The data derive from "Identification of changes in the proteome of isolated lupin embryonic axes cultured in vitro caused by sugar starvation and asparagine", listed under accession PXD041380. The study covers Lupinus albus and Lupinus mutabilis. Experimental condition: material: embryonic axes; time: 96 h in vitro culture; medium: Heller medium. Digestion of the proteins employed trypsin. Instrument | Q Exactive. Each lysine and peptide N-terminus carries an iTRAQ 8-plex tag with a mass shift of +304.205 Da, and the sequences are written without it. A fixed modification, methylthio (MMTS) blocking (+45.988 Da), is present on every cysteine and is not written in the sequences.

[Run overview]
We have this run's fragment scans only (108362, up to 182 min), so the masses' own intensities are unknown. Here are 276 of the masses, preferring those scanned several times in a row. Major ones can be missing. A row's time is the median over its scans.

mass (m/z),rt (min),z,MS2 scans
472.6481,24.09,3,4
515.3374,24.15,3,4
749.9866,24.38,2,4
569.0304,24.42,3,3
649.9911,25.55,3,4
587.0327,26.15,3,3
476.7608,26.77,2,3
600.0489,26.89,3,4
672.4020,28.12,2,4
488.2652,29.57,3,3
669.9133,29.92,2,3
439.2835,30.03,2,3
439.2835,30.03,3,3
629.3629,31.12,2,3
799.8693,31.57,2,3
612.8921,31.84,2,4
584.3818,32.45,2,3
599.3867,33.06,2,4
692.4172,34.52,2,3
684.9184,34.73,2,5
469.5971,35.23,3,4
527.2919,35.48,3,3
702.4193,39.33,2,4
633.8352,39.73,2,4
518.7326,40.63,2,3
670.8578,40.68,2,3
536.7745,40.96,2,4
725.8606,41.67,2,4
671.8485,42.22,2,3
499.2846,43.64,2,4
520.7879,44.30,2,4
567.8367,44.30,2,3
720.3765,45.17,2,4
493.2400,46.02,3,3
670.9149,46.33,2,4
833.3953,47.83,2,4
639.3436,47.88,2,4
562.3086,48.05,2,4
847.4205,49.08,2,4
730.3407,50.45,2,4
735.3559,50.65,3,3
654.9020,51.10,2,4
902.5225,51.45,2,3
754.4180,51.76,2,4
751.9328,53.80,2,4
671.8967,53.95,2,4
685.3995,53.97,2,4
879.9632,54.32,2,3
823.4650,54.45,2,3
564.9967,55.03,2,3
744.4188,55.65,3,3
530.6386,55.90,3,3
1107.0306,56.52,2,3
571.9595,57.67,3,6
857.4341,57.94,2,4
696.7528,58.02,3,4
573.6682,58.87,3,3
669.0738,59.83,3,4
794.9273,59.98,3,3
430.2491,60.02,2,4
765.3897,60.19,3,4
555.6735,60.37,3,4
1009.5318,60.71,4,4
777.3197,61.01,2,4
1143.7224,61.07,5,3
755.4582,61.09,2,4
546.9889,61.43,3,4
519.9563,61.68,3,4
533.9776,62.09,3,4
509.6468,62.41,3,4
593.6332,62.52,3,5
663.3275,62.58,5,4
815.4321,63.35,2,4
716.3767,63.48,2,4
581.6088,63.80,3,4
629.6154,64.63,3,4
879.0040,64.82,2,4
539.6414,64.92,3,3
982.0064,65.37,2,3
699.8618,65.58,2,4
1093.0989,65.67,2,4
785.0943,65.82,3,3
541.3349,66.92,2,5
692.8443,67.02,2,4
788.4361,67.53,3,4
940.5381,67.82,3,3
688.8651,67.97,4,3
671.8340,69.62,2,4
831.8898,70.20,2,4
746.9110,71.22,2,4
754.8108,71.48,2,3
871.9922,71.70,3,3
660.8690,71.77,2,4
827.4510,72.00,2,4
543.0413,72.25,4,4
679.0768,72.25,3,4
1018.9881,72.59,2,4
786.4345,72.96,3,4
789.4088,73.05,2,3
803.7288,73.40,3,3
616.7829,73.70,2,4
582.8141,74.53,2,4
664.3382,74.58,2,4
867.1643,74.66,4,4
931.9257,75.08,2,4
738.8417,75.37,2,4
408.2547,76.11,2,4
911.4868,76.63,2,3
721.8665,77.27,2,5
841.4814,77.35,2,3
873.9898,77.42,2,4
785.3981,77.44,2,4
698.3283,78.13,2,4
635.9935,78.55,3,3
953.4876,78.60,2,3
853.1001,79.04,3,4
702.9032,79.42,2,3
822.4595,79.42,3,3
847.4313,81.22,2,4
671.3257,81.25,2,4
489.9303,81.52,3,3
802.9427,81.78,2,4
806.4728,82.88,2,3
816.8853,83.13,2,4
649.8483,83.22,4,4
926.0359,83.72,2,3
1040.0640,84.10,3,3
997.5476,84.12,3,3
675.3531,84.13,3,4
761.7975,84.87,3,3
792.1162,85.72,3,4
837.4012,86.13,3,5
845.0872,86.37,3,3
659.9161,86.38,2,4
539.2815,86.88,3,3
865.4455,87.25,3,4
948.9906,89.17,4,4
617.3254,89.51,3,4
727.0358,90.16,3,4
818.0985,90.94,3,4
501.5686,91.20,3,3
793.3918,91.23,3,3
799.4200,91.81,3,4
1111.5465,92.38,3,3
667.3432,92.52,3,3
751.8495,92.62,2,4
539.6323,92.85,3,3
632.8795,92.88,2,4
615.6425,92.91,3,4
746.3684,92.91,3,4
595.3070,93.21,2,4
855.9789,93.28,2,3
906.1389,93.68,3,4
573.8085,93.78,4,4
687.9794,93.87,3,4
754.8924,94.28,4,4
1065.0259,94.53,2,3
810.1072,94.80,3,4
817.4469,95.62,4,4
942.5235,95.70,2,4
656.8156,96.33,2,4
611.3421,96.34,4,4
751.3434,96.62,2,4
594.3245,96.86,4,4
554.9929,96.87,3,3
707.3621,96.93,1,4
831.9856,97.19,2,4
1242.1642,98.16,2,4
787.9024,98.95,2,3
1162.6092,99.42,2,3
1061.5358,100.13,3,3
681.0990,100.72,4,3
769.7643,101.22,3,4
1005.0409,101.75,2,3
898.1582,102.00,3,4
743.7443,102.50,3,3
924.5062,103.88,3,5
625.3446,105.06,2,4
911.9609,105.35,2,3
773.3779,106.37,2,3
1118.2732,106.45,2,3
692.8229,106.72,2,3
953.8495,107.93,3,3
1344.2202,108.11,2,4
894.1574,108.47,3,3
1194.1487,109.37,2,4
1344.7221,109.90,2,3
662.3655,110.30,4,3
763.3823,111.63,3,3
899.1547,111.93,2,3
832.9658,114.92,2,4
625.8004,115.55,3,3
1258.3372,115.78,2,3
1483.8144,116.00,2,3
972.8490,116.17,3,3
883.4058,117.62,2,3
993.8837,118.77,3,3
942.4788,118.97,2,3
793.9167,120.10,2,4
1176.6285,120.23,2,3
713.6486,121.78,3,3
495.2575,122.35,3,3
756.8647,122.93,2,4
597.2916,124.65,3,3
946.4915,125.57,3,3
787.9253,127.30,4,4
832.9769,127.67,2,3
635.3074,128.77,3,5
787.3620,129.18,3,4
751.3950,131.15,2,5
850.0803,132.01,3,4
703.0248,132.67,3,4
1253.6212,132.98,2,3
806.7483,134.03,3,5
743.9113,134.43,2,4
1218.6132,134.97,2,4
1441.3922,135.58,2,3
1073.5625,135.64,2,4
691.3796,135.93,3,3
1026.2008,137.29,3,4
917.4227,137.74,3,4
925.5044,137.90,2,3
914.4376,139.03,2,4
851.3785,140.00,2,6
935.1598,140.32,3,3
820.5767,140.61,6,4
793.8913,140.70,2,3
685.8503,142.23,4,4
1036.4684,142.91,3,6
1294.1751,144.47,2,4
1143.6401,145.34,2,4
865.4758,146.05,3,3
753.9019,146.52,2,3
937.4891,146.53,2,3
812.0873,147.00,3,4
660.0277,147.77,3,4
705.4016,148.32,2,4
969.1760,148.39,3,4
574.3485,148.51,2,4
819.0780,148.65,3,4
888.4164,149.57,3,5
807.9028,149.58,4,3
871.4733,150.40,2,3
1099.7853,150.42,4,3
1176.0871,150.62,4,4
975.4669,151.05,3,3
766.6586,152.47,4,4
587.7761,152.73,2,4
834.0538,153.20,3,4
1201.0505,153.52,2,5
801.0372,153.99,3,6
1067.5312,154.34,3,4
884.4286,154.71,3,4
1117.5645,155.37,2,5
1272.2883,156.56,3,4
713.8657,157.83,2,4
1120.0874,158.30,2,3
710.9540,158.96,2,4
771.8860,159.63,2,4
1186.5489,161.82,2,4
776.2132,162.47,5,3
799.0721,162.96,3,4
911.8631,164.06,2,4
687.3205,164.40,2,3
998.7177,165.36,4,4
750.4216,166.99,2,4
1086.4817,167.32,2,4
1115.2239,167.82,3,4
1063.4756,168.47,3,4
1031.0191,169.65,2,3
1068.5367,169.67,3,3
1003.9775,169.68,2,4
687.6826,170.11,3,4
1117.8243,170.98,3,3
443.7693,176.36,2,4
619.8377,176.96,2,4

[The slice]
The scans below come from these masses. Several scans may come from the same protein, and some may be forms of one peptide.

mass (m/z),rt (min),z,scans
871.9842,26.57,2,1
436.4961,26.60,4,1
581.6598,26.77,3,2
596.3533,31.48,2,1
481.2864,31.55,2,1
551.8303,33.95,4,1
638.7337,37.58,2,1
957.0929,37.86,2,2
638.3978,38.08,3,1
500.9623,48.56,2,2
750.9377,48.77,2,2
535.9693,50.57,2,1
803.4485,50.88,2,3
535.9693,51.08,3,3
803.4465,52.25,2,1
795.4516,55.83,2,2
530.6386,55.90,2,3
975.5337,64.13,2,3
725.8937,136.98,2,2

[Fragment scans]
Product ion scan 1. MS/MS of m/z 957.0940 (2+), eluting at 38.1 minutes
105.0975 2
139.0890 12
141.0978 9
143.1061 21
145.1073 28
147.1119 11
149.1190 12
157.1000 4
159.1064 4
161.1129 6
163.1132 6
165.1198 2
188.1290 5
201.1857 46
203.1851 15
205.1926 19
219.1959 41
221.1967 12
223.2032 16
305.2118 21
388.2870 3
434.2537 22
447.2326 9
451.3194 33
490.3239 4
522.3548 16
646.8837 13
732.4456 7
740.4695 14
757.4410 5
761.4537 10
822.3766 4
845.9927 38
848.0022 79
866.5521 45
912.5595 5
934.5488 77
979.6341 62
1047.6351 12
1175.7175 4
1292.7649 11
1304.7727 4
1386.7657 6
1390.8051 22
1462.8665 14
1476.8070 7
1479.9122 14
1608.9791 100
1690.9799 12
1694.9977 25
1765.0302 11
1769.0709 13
What it could be:
* EKIPSEVAK, very high, 99%
From: a variant or close relative of Heat shock 70 kDa protein, mitochondrial (Lalb_Chr18g0060311, A0A6A4NS75, Lupinus albus)
Fragment assignments: y6 = 934.5488; b3 = 979.6341; b2 = 866.5521; y1 = 451.3194; b1 = 434.2537; tag ion = 305.2118; y2 = 522.3548; b8 = 1462.8665; y8^2 = 740.4695; b6^2 = 646.8837; y7 = 1047.6351; b6 = 1292.7649; y4-H2O = 732.4456

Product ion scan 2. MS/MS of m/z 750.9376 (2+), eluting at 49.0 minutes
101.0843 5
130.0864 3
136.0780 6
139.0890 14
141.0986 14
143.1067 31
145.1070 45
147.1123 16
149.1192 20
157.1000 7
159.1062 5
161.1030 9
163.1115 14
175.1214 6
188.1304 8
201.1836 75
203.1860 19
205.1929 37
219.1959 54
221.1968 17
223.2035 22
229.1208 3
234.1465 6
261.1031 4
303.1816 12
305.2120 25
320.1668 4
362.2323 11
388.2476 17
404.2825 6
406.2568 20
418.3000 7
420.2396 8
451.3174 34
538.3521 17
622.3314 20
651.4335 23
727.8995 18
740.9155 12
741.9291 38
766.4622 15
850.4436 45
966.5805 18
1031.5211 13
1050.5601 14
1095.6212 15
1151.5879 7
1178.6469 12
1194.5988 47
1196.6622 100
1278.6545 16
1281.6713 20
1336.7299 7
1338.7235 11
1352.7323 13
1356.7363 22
What it could be:
* TESIDLSK, very high, 99%
From: Heat shock 70 kDa protein, mitochondrial (Lalb_Chr18g0060311, A0A6A4NS75, Lupinus albus)
Fragment assignments: b5 = 850.4436; precursor-H2O^2 = 741.9291; y1 = 451.3174; tag ion = 305.2120; y3 = 651.4335; b1 = 406.2568; b3 = 622.3314; y6 = 966.5805; y2 = 538.3521; y4 = 766.4622; y7 = 1095.6212; b7 = 1050.5601

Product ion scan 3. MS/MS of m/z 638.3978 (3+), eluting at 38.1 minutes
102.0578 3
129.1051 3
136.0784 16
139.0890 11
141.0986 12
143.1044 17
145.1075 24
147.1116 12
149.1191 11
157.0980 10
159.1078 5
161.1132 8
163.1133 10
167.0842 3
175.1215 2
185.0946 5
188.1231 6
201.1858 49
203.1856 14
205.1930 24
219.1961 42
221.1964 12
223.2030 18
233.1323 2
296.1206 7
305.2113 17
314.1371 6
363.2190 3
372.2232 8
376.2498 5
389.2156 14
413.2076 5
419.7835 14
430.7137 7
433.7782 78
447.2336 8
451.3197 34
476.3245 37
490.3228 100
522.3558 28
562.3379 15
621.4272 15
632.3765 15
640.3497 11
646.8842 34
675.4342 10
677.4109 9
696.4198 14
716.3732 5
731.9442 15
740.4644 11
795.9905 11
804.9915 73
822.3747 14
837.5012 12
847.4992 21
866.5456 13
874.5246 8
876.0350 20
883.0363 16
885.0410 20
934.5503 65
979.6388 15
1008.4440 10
Same neutral mass as scan 1, in a different charge state and at about the same time. The peaks in common include that scan's b2, b3, b6^2, y1, y2, y6 and y8^2.
What it could be:
* EKIPSEVAK, very high, 99%
From: a variant or close relative of Heat shock 70 kDa protein, mitochondrial (Lalb_Chr18g0060311, A0A6A4NS75, Lupinus albus)
Fragment assignments: b3^2 = 490.3228; b2^2 = 433.7782; y6 = 934.5503; b6^2 = 646.8842; y1 = 451.3197; y2 = 522.3558; tag ion = 305.2113; y3 = 621.4272; b3 = 979.6388; b8^2 = 731.9442; b7^2 = 696.4198; b2 = 866.5456; y5 = 837.5012; y8^2 = 740.4644; int. PSE = 314.1371

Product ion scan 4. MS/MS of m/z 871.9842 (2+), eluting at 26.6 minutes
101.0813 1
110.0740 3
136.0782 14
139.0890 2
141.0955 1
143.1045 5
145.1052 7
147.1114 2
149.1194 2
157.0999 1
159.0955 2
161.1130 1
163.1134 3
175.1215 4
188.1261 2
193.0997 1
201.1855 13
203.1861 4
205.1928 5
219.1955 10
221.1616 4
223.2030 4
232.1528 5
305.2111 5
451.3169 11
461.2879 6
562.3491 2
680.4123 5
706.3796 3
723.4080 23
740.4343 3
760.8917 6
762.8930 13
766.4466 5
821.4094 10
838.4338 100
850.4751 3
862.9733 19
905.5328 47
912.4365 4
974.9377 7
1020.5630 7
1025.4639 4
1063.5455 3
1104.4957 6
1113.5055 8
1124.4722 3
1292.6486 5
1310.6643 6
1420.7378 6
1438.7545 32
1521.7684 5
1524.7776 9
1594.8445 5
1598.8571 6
What it could be:
* RFDDPQTQK, high, 95%
From: Heat shock 70 kDa protein, mitochondrial (Lalb_Chr18g0060311, A0A6A4NS75, Lupinus albus)
Fragment assignments: b4 = 838.4338; y5 = 905.5328; b3 = 723.4080; precursor-H2O^2 = 862.9733; y1 = 451.3169; b4-NH3 = 821.4094; y6 = 1020.5630; b8 = 1292.6486; tag ion = 305.2111; b6 = 1063.5455; b3-NH3 = 706.3796; y2-NH3 = 562.3491

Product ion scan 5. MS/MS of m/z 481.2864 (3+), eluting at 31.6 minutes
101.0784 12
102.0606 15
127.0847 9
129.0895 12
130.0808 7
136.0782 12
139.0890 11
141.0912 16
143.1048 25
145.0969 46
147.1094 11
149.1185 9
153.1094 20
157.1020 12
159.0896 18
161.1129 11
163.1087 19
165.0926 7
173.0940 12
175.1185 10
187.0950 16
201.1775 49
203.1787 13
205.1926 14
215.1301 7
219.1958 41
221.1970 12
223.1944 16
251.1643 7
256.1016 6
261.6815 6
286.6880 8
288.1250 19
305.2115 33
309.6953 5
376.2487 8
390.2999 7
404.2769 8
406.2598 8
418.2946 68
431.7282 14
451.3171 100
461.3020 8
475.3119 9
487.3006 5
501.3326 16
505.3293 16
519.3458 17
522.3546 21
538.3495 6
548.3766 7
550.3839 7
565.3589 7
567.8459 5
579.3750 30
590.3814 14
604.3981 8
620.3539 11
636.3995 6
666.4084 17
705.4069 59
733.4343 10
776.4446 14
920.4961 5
What it could be:
* ITADASGAK, very high, 99%
From: Heat shock 70 kDa protein, mitochondrial (Lalb_Chr18g0060311, A0A6A4NS75, Lupinus albus)
Fragment assignments: y1 = 451.3171; b1 = 418.2946; b4 = 705.4069; tag ion = 305.2115; y3 = 579.3750; y2 = 522.3546; y4 = 666.4084; b2 = 519.3458; b2-H2O = 501.3326; y2-NH3 = 505.3293; b5 = 776.4446; b3 = 590.3814; a1 = 390.2999; y2^2 = 261.6815; b7 = 920.4961

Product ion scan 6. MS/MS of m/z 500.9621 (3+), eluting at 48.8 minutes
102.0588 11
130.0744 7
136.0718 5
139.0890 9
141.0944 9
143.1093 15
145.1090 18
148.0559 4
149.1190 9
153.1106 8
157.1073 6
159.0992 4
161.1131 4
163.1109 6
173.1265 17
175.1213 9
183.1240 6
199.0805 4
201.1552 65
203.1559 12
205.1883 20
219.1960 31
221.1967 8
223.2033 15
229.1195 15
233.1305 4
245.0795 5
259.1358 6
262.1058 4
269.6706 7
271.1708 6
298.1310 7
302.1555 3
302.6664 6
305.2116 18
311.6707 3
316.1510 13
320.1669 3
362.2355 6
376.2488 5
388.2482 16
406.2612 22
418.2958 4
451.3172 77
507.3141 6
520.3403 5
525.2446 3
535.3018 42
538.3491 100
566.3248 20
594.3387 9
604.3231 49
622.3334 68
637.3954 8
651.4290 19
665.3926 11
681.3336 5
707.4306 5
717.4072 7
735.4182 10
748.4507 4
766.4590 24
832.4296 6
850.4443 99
The same neutral mass as scan 2, at another charge and at about the same time. The peaks in common include that scan's b1, b3, b5, y1, y2, y3 and y4.
What it could be:
* TESIDLSK, very high, 99%
From: Heat shock 70 kDa protein, mitochondrial (Lalb_Chr18g0060311, A0A6A4NS75, Lupinus albus)
Fragment assignments: y2 = 538.3491; b5 = 850.4443; y1 = 451.3172; b3 = 622.3334; b3-H2O = 604.3231; b2 = 535.3018; y4 = 766.4590; b1 = 406.2612; y3 = 651.4290; tag ion = 305.2116; int. ID = 229.1195; int. SID = 316.1510; b4 = 735.4182; a3 = 594.3387; b4-H2O = 717.4072; b5-H2O = 832.4296; y2-H2O = 520.3403; y4-H2O = 748.4507

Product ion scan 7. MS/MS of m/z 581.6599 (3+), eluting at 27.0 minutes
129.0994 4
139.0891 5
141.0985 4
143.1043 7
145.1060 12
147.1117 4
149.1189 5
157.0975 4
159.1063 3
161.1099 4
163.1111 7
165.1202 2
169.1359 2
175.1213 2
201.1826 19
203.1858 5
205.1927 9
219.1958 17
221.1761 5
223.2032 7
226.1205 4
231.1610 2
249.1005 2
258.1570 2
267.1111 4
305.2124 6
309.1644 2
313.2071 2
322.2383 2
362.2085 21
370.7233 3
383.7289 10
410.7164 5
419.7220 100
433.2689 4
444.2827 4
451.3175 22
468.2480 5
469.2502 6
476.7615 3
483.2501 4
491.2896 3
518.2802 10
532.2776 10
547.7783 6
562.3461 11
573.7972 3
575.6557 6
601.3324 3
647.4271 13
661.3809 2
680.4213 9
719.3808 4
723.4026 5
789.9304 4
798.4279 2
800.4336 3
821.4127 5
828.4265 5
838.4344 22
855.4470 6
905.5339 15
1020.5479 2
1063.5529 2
Same neutral mass as scan 4, at another charge and at about the same time. The peaks in common include scan 4's b3, b4, b6, y1 and y5.
What it could be:
* RFDDPQTQK, very high, 99%
From: Heat shock 70 kDa protein, mitochondrial (Lalb_Chr18g0060311, A0A6A4NS75, Lupinus albus)
Fragment assignments: b4^2 = 419.7220; b4 = 838.4344; y1 = 451.3175; b3^2 = 362.2085; y5 = 905.5339; y2-NH3 = 562.3461; b6^2 = 532.2776; y3 = 680.4213; precursor-H2O^3 = 575.6557; tag ion = 305.2124; b3 = 723.4026; b4-NH3 = 821.4127; b5^2 = 468.2480; b4-H2O^2 = 410.7164; int. PQ = 226.1205; b7-H2O^2 = 573.7972; b1^2 = 231.1610; b6 = 1063.5529

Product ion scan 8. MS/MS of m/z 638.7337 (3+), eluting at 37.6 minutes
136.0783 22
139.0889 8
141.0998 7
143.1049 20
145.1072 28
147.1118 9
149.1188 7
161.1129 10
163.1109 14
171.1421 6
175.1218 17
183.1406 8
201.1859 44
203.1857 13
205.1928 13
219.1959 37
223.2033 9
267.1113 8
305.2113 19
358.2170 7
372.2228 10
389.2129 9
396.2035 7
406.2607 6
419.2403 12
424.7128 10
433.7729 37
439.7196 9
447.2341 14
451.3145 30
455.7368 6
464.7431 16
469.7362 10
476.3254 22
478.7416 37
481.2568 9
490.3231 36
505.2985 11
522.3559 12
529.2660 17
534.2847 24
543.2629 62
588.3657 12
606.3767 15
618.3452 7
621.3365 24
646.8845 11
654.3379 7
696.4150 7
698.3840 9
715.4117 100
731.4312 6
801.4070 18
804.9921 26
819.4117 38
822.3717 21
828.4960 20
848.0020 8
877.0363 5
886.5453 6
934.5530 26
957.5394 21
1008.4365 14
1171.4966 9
What it could be:
* EKIPSEVAK isolated at M+1, low, 50%
* none of these, low, 50%
From: a variant or close relative of Heat shock 70 kDa protein, mitochondrial (Lalb_Chr18g0060311, A0A6A4NS75, Lupinus albus), if the peptide is right
Fragment assignments: b2^2 = 433.7729; b3^2 = 490.3231; y1 = 451.3145; y6 = 934.5530; tag ion = 305.2113; y2 = 522.3559; b6^2 = 646.8845; b7^2 = 696.4150; a1 = 406.2607

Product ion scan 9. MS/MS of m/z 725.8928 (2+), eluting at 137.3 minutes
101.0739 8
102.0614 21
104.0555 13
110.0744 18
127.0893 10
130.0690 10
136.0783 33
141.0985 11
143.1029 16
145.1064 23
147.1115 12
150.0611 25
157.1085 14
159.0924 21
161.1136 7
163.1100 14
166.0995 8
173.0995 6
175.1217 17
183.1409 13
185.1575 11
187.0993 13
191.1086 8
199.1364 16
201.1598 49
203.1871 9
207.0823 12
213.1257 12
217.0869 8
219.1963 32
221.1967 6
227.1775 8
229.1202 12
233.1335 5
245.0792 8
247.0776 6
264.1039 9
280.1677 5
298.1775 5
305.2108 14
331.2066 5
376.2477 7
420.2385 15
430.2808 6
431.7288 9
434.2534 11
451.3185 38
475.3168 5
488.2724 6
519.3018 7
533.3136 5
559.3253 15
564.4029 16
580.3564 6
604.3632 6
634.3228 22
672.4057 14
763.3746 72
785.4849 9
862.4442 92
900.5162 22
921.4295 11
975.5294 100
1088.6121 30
What it could be:
* DVDEVLLVGGM, very high, 99%
From: Heat shock 70 kDa protein, mitochondrial (Lalb_Chr18g0060311, A0A6A4NS75, Lupinus albus)
Fragment assignments: b6 = 975.5294; b5 = 862.4442; b4 = 763.3746; b7 = 1088.6121; y1 = 150.0611; b3 = 634.3228; b1 = 420.2385; tag ion = 305.2108; immonium M = 104.0555; y2 = 207.0823; y3 = 264.1039; b2 = 519.3018

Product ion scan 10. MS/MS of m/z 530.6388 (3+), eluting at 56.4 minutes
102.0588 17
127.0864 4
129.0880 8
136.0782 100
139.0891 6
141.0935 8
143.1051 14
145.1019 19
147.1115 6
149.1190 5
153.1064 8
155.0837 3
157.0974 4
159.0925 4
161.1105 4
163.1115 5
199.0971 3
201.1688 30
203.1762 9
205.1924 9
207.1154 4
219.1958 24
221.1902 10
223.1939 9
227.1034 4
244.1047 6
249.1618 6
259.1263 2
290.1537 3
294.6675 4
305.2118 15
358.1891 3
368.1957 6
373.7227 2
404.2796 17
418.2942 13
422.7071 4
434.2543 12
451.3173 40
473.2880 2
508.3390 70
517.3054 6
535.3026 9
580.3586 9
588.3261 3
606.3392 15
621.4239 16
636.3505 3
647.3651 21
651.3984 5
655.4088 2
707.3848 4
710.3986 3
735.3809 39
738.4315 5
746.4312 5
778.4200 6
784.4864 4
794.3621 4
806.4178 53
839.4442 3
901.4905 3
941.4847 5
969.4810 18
What it could be:
* ETAEAYLGK, very high, 99%
From: a variant or close relative of Heat shock 70 kDa protein, mitochondrial (Lalb_Chr18g0060311, A0A6A4NS75, Lupinus albus)
Fragment assignments: y2 = 508.3390; b5 = 806.4178; y1 = 451.3173; b4 = 735.3809; b6 = 969.4810; y3 = 621.4239; tag ion = 305.2118; b3 = 606.3392; b1 = 434.2543; b2 = 535.3026; a5 = 778.4200; a6 = 941.4847; a4 = 707.3848; y4 = 784.4864; b3-H2O = 588.3261

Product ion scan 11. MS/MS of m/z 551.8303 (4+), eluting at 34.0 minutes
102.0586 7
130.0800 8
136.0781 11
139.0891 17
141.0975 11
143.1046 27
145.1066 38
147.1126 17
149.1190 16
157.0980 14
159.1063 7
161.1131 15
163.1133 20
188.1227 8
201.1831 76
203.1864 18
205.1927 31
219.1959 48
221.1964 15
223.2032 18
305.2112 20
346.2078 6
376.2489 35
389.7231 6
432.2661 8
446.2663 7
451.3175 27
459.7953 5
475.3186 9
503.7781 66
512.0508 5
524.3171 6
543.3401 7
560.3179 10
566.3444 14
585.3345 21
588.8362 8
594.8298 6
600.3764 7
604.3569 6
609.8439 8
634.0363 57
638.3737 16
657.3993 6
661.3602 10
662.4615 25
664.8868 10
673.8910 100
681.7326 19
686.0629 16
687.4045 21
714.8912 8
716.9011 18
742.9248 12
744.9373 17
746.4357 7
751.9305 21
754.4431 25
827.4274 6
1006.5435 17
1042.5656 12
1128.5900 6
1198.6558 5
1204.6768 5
What it could be:
* RTESIDLSKDK, very high, 99%
From: Heat shock 70 kDa protein, mitochondrial (Lalb_Chr18g0060311, A0A6A4NS75, Lupinus albus)
Fragment assignments: b6^2 = 503.7781; y1 = 451.3175; b10^3 = 585.3345; tag ion = 305.2112; b6 = 1006.5435; y2 = 566.3444; b7^2 = 560.3179; y4^2 = 543.3401; b5^2 = 446.2663; y6^2 = 657.3993; b4^2 = 389.7231; b8-H2O^2 = 594.8298; b3^2 = 346.2078

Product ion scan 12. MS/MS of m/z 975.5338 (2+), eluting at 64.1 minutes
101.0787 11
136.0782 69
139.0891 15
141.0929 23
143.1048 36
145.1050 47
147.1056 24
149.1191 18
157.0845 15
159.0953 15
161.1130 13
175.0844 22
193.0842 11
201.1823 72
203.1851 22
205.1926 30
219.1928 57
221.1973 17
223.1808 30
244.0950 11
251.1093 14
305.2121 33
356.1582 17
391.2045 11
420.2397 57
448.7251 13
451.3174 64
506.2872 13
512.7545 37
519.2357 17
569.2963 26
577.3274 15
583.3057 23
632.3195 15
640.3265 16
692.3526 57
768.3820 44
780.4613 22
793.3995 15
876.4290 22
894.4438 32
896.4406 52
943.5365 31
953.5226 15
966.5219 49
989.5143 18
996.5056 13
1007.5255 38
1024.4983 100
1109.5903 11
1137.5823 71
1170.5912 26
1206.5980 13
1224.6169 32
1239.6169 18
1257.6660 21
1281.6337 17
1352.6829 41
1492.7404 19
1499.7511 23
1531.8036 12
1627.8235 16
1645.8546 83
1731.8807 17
What it could be:
* NSADTTIYSIEK, very high, 99%
From: Heat shock 70 kDa protein, mitochondrial (Lalb_Chr18g0060311, A0A6A4NS75, Lupinus albus)
Fragment assignments: immonium Y = 136.0782; y1 = 451.3174; b4 = 692.3526; precursor-H2O^2 = 966.5219; b10-H2O = 1352.6829; b7 = 1007.5255; tag ion = 305.2121; b6 = 894.4438; y5 = 943.5365; b8 = 1170.5912; b11 = 1499.7511; b6-H2O = 876.4290; b9-H2O = 1239.6169; b7-H2O = 989.5143; b3 = 577.3274; b5 = 793.3995; b2 = 506.2872; y11 = 1531.8036

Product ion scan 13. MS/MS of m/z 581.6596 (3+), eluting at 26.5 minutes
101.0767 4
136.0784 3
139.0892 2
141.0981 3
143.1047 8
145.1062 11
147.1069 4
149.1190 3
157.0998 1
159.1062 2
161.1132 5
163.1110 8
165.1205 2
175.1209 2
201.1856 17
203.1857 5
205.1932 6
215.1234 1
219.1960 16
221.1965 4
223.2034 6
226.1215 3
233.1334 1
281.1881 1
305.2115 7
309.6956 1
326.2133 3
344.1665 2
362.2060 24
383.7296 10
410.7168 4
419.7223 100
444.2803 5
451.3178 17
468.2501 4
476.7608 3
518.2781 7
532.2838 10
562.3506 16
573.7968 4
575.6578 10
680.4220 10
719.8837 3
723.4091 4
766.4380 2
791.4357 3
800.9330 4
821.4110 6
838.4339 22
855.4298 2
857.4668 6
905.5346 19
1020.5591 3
Same precursor as scan 7. The peaks in common include scan 7's b3^2, b4, b4^2, b5^2, b6^2, y1, y3 and y5.
What it could be:
* RFDDPQTQK, very high, 99%
From: Heat shock 70 kDa protein, mitochondrial (Lalb_Chr18g0060311, A0A6A4NS75, Lupinus albus)
Fragment assignments: b4^2 = 419.7223; b3^2 = 362.2060; b4 = 838.4339; y5 = 905.5346; y1 = 451.3178; y2-NH3 = 562.3506; precursor-H2O^3 = 575.6578; y3 = 680.4220; b6^2 = 532.2838; tag ion = 305.2115; b4-NH3 = 821.4110; b3 = 723.4091; b4-H2O^2 = 410.7168; b5^2 = 468.2501; b7-H2O^2 = 573.7968; y6 = 1020.5591

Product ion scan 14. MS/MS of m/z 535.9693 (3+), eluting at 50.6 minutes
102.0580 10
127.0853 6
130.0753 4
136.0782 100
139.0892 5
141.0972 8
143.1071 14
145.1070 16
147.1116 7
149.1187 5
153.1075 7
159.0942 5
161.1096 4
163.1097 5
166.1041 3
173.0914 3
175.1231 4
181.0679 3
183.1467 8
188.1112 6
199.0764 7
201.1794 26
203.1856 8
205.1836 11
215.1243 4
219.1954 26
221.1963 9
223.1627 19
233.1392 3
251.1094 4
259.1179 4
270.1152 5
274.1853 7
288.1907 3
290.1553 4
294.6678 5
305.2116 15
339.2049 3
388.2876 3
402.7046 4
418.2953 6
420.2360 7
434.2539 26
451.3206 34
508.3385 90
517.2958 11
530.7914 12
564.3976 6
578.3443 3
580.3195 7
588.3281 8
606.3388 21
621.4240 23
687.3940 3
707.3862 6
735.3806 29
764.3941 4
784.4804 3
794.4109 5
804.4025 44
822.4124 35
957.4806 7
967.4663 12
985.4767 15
What it could be:
* ETAESYLGK, very high, 99%
From: Heat shock 70 kDa protein, mitochondrial (Lalb_Chr18g0060311, A0A6A4NS75, Lupinus albus)
Fragment assignments: y2 = 508.3385; b5-H2O = 804.4025; b5 = 822.4124; y1 = 451.3206; b4 = 735.3806; b1 = 434.2539; y3 = 621.4240; b3 = 606.3388; tag ion = 305.2116; b6 = 985.4767; b6-H2O = 967.4663; b2-H2O = 517.2958; b3-H2O = 588.3281; a6 = 957.4806; a4 = 707.3862; a3 = 578.3443; y4 = 784.4804; int. TA = 173.0914

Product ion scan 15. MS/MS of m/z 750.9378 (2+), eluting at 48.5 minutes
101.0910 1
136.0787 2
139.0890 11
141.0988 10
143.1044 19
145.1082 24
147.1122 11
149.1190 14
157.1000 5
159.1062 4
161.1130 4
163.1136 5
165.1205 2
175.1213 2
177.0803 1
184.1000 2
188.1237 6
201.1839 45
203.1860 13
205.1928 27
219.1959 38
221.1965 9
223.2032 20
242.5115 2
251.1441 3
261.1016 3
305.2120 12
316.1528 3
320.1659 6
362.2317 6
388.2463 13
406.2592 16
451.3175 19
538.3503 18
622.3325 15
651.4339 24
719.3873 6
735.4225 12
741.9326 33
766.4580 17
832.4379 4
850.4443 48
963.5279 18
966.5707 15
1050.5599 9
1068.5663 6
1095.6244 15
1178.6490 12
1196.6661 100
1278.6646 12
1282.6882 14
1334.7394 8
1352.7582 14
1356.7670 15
The same precursor as scan 2. Shared peaks include scan 2's b5, b7, y1, y2, y3, y4, y6 and y7.
What it could be:
* TESIDLSK, very high, 99%
From: Heat shock 70 kDa protein, mitochondrial (Lalb_Chr18g0060311, A0A6A4NS75, Lupinus albus)
Fragment assignments: b5 = 850.4443; precursor-H2O^2 = 741.9326; y3 = 651.4339; y1 = 451.3175; y2 = 538.3503; b6 = 963.5279; y4 = 766.4580; b1 = 406.2592; b3 = 622.3325; y6 = 966.5707; y7 = 1095.6244; b4 = 735.4225; tag ion = 305.2120; b7 = 1050.5599; b5-H2O = 832.4379

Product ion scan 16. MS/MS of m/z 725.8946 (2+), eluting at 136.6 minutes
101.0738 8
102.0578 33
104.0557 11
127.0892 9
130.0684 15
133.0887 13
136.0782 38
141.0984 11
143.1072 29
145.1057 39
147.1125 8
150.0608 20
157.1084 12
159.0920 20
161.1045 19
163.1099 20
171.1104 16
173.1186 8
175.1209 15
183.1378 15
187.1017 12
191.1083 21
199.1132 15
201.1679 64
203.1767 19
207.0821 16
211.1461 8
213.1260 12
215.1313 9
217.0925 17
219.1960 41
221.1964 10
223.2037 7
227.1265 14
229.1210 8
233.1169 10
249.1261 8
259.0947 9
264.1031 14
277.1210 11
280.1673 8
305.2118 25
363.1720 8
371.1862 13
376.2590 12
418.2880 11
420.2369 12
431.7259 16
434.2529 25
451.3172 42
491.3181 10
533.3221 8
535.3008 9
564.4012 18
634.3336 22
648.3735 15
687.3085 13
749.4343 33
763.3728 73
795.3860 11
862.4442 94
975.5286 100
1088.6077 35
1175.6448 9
The same precursor as scan 9. The peaks in common include that scan's b3, b4, b5, b6, b7, y1, y2 and y3.
What it could be:
* DVDEVLLVGGM, very high, 99%
From: Heat shock 70 kDa protein, mitochondrial (Lalb_Chr18g0060311, A0A6A4NS75, Lupinus albus)
Fragment assignments: b6 = 975.5286; b5 = 862.4442; b4 = 763.3728; b7 = 1088.6077; tag ion = 305.2118; b3 = 634.3336; y1 = 150.0608; y2 = 207.0821; y3 = 264.1031; b1 = 420.2369; immonium M = 104.0557; a2 = 491.3181; y4 = 363.1720

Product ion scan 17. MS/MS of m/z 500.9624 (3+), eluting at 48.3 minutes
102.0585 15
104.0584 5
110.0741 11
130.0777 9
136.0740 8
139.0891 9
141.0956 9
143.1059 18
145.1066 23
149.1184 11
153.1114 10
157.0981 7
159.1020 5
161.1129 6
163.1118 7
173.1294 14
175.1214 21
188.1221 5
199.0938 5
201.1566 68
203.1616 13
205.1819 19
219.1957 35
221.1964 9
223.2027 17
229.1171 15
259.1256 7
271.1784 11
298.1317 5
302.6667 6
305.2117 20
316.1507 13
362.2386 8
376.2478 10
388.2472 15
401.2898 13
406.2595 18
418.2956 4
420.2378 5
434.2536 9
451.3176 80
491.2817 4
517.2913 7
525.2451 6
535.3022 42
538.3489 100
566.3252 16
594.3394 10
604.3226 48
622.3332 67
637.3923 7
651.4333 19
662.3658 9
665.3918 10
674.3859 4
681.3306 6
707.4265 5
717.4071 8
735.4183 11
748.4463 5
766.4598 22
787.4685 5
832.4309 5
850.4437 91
Same precursor as scan 6. Shared peaks include scan 6's b2, b3, b4, b5, y1, y2, y3 and y4.
What it could be:
* TESIDLSK, very high, 99%
From: Heat shock 70 kDa protein, mitochondrial (Lalb_Chr18g0060311, A0A6A4NS75, Lupinus albus)
Fragment assignments: y2 = 538.3489; b5 = 850.4437; y1 = 451.3176; b3 = 622.3332; b3-H2O = 604.3226; b2 = 535.3022; y4 = 766.4598; tag ion = 305.2117; y3 = 651.4333; b1 = 406.2595; int. ID = 229.1171; int. SID = 316.1507; b4 = 735.4183; a3 = 594.3394; b4-H2O = 717.4071; b2-H2O = 517.2913; a4 = 707.4265; y4-H2O = 748.4463; b5-H2O = 832.4309

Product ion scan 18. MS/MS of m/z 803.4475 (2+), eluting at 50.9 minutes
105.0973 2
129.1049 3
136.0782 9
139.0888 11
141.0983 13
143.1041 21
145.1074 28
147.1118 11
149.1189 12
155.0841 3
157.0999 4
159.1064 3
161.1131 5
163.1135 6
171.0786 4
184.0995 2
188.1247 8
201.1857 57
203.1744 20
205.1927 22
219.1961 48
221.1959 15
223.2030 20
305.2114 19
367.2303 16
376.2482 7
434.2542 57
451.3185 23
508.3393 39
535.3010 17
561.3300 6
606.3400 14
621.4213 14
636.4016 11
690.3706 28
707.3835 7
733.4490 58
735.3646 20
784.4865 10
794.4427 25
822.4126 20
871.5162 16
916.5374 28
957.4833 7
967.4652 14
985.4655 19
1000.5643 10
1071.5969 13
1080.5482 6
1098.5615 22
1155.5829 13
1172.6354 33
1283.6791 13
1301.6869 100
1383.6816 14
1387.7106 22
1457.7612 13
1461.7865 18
Same neutral mass as scan 14, in a different charge state and at about the same time. Recurring here: that scan's b1, b3, b5, y1, y2, y3 and y4.
What it could be:
* ETAESYLGK, very high, 99%
From: Heat shock 70 kDa protein, mitochondrial (Lalb_Chr18g0060311, A0A6A4NS75, Lupinus albus)
Fragment assignments: b1 = 434.2542; y2 = 508.3393; y8 = 1172.6354; precursor-H2O^2 = 794.4427; y1 = 451.3185; b7 = 1098.5615; b5 = 822.4126; tag ion = 305.2114; b2 = 535.3010; y5 = 871.5162; b3 = 606.3400; b6-H2O = 967.4652; y3 = 621.4213; y7 = 1071.5969; b8 = 1155.5829; y4 = 784.4865; y6 = 1000.5643; immonium Y = 136.0782; b7-H2O = 1080.5482

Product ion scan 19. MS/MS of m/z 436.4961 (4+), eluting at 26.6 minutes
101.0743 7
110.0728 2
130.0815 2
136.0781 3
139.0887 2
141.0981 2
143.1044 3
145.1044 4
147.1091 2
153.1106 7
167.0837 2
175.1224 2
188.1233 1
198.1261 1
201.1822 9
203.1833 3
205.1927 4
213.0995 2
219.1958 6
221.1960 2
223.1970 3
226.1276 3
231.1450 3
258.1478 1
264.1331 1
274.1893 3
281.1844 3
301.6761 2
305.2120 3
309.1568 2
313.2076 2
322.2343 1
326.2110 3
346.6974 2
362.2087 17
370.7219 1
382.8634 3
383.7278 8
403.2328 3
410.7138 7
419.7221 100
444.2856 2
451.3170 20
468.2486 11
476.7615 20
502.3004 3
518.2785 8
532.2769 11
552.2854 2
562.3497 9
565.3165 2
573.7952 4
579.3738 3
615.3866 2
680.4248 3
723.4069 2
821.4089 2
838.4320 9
Same neutral mass as scan 4, in a different charge state and at about the same time. Recurring here: scan 4's b3, b4 and y1.
What it could be:
* RFDDPQTQK, very high, 99%
From: Heat shock 70 kDa protein, mitochondrial (Lalb_Chr18g0060311, A0A6A4NS75, Lupinus albus)
Fragment assignments: b4^2 = 419.7221; y1 = 451.3170; b3^2 = 362.2087; b6^2 = 532.2769; b5^2 = 468.2486; y2-NH3 = 562.3497; b4 = 838.4320; b4-H2O^2 = 410.7138; b7-H2O^2 = 573.7952; y2 = 579.3738; y3 = 680.4248; tag ion = 305.2120; b4-NH3 = 821.4089; b3 = 723.4069

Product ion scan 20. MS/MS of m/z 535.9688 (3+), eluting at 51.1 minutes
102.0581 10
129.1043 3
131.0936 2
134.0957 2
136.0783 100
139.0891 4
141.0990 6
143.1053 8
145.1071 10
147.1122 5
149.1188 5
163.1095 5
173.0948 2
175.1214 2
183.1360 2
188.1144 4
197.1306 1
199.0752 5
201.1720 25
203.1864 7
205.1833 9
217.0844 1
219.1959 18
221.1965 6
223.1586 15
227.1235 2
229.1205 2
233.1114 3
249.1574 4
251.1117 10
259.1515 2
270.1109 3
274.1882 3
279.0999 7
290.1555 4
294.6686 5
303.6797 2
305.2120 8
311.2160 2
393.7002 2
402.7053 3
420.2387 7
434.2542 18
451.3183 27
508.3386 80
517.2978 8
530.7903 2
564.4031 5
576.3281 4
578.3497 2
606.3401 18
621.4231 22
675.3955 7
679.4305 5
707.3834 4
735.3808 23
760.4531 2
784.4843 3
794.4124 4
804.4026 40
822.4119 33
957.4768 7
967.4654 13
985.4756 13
The same precursor as scan 14. Shared peaks include scan 14's b3, b4, b5, b6, y1, y2, y3 and y4.
What it could be:
* ETAESYLGK, very high, 99%
From: Heat shock 70 kDa protein, mitochondrial (Lalb_Chr18g0060311, A0A6A4NS75, Lupinus albus)
Fragment assignments: y2 = 508.3386; b5-H2O = 804.4026; b5 = 822.4119; y1 = 451.3183; b4 = 735.3808; y3 = 621.4231; b1 = 434.2542; b3 = 606.3401; b6 = 985.4756; b6-H2O = 967.4654; tag ion = 305.2120; a6 = 957.4768; a5 = 794.4124; a4 = 707.3834; y4 = 784.4843; a3 = 578.3497; y3^2 = 311.2160

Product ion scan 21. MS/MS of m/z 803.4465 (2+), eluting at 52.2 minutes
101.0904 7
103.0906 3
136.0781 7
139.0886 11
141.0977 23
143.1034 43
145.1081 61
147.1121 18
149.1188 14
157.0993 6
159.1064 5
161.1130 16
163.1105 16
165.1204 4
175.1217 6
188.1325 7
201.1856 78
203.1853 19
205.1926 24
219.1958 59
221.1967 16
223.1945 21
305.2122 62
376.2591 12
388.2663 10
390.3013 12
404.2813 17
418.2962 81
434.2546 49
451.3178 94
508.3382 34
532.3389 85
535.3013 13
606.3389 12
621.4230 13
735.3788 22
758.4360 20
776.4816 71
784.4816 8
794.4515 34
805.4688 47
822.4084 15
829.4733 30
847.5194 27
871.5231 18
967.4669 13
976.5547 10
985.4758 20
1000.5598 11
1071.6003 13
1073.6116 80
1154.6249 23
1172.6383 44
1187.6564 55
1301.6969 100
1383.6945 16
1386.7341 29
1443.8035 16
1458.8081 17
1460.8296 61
Same precursor as scan 18. Recurring here: that scan's y1, y2, y3, y4, y5, y6, y7 and y8.
What it could be:
* ETAESYLGK, very high, 99%
From: Heat shock 70 kDa protein, mitochondrial (Lalb_Chr18g0060311, A0A6A4NS75, Lupinus albus)
Fragment assignments: y1 = 451.3178; tag ion = 305.2122; b1 = 434.2546; y8 = 1172.6383; y2 = 508.3382; precursor-H2O^2 = 794.4515; y8-H2O = 1154.6249; b4 = 735.3788; b6 = 985.4758; y5 = 871.5231; b5 = 822.4084; b2 = 535.3013; y7 = 1071.6003; b6-H2O = 967.4669; y3 = 621.4230; b3 = 606.3389; y6 = 1000.5598; y4 = 784.4816
Likely also present: INPEAPLDK/2 at m/z 802.98, with b2 = 532.3389; b4 = 758.4360; y4 = 776.4816; b5 = 829.4733; y5 = 847.5194; y6 = 976.5547; y7 = 1073.6116; y8 = 1187.6564

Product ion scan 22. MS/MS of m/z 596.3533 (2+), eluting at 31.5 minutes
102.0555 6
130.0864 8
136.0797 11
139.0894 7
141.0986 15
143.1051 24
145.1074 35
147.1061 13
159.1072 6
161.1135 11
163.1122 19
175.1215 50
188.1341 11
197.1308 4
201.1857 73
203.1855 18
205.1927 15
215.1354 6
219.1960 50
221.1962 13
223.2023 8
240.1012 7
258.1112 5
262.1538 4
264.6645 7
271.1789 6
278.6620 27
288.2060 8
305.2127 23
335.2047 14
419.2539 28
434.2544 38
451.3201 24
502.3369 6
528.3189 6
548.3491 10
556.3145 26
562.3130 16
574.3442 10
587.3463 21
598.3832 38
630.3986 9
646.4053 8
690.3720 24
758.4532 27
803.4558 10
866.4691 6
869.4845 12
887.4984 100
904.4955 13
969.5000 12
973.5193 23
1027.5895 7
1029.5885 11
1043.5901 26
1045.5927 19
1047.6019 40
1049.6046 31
What it could be:
* EQQITIR, very high, 99%
From: Heat shock 70 kDa protein, mitochondrial (Lalb_Chr18g0060311, A0A6A4NS75, Lupinus albus)
Fragment assignments: y1 = 175.1215; b1 = 434.2544; y6 = 758.4532; b3 = 690.3720; tag ion = 305.2127; precursor-H2O^2 = 587.3463; b2 = 562.3130; b5 = 904.4955; b4 = 803.4558; y5 = 630.3986; y2 = 288.2060; y2-NH3 = 271.1789; y4 = 502.3369; immonium E = 102.0555

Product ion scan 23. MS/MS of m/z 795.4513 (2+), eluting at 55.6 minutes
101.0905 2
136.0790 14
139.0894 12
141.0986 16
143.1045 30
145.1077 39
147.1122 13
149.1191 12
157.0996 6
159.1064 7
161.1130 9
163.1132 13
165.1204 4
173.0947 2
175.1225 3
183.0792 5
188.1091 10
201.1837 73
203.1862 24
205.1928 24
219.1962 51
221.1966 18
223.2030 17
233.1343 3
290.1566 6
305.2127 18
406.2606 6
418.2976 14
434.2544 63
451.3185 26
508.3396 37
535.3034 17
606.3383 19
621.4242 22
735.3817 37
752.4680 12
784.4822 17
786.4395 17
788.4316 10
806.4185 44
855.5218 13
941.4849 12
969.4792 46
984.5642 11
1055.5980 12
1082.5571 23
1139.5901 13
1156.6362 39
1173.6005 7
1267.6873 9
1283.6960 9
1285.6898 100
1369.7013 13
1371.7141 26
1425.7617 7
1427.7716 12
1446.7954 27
The same neutral mass as scan 10, in a different charge state. Recurring here: that scan's b3, b4, b5, b6, y1, y2, y3 and y4.
What it could be:
* ETAEAYLGK, very high, 99%
From: a variant or close relative of Heat shock 70 kDa protein, mitochondrial (Lalb_Chr18g0060311, A0A6A4NS75, Lupinus albus)
Fragment assignments: b1 = 434.2544; b6 = 969.4792; b5 = 806.4185; y8 = 1156.6362; y2 = 508.3396; b4 = 735.3817; y1 = 451.3185; b7 = 1082.5571; y3 = 621.4242; b3 = 606.3383; tag ion = 305.2127; precursor-H2O^2 = 786.4395; y4 = 784.4822; b2 = 535.3034; y5 = 855.5218; b8 = 1139.5901; y7 = 1055.5980; a6 = 941.4849; y6 = 984.5642; a1 = 406.2606

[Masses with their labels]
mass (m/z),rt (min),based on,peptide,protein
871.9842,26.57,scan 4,RFDDPQTQK,"Heat shock 70 kDa protein, mitochondrial (A0A6A4NS75)"
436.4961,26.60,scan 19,RFDDPQTQK,"Heat shock 70 kDa protein, mitochondrial (A0A6A4NS75)"
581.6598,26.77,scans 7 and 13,RFDDPQTQK,"Heat shock 70 kDa protein, mitochondrial (A0A6A4NS75)"
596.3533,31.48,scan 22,EQQITIR,"Heat shock 70 kDa protein, mitochondrial (A0A6A4NS75)"
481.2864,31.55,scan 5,ITADASGAK,"Heat shock 70 kDa protein, mitochondrial (A0A6A4NS75)"
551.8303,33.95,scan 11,RTESIDLSKDK,"Heat shock 70 kDa protein, mitochondrial (A0A6A4NS75)"
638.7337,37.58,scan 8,EKIPSEVAK isolated at M+1 (uncertain),"a variant or close relative of Heat shock 70 kDa protein, mitochondrial (A0A6A4NS75), if the peptide is right"
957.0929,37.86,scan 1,EKIPSEVAK,"a variant or close relative of Heat shock 70 kDa protein, mitochondrial (A0A6A4NS75)"
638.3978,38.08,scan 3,EKIPSEVAK,"a variant or close relative of Heat shock 70 kDa protein, mitochondrial (A0A6A4NS75)"
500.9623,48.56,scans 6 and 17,TESIDLSK,"Heat shock 70 kDa protein, mitochondrial (A0A6A4NS75)"
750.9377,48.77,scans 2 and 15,TESIDLSK,"Heat shock 70 kDa protein, mitochondrial (A0A6A4NS75)"
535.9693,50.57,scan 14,ETAESYLGK,"Heat shock 70 kDa protein, mitochondrial (A0A6A4NS75)"
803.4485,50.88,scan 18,ETAESYLGK,"Heat shock 70 kDa protein, mitochondrial (A0A6A4NS75)"
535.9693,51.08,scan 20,ETAESYLGK,"Heat shock 70 kDa protein, mitochondrial (A0A6A4NS75)"
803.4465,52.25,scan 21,ETAESYLGK,"Heat shock 70 kDa protein, mitochondrial (A0A6A4NS75)"
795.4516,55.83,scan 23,ETAEAYLGK,"a variant or close relative of Heat shock 70 kDa protein, mitochondrial (A0A6A4NS75)"
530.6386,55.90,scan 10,ETAEAYLGK,"a variant or close relative of Heat shock 70 kDa protein, mitochondrial (A0A6A4NS75)"
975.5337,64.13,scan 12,NSADTTIYSIEK,"Heat shock 70 kDa protein, mitochondrial (A0A6A4NS75)"
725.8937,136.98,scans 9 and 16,DVDEVLLVGGM,"Heat shock 70 kDa protein, mitochondrial (A0A6A4NS75)"

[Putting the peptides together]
- Scans 1, 2, 3, 4, 5, 6, 7, 9, 10, 11, 12, 13, 14, 15, 16, 17, 18, 19, 20, 21, 22 and 23: 10 peptides of Heat shock 70 kDa protein, mitochondrial (Lalb_Chr18g0060311, A0A6A4NS75, Lupinus albus) or of its close relatives. Scan 8 may belong here too.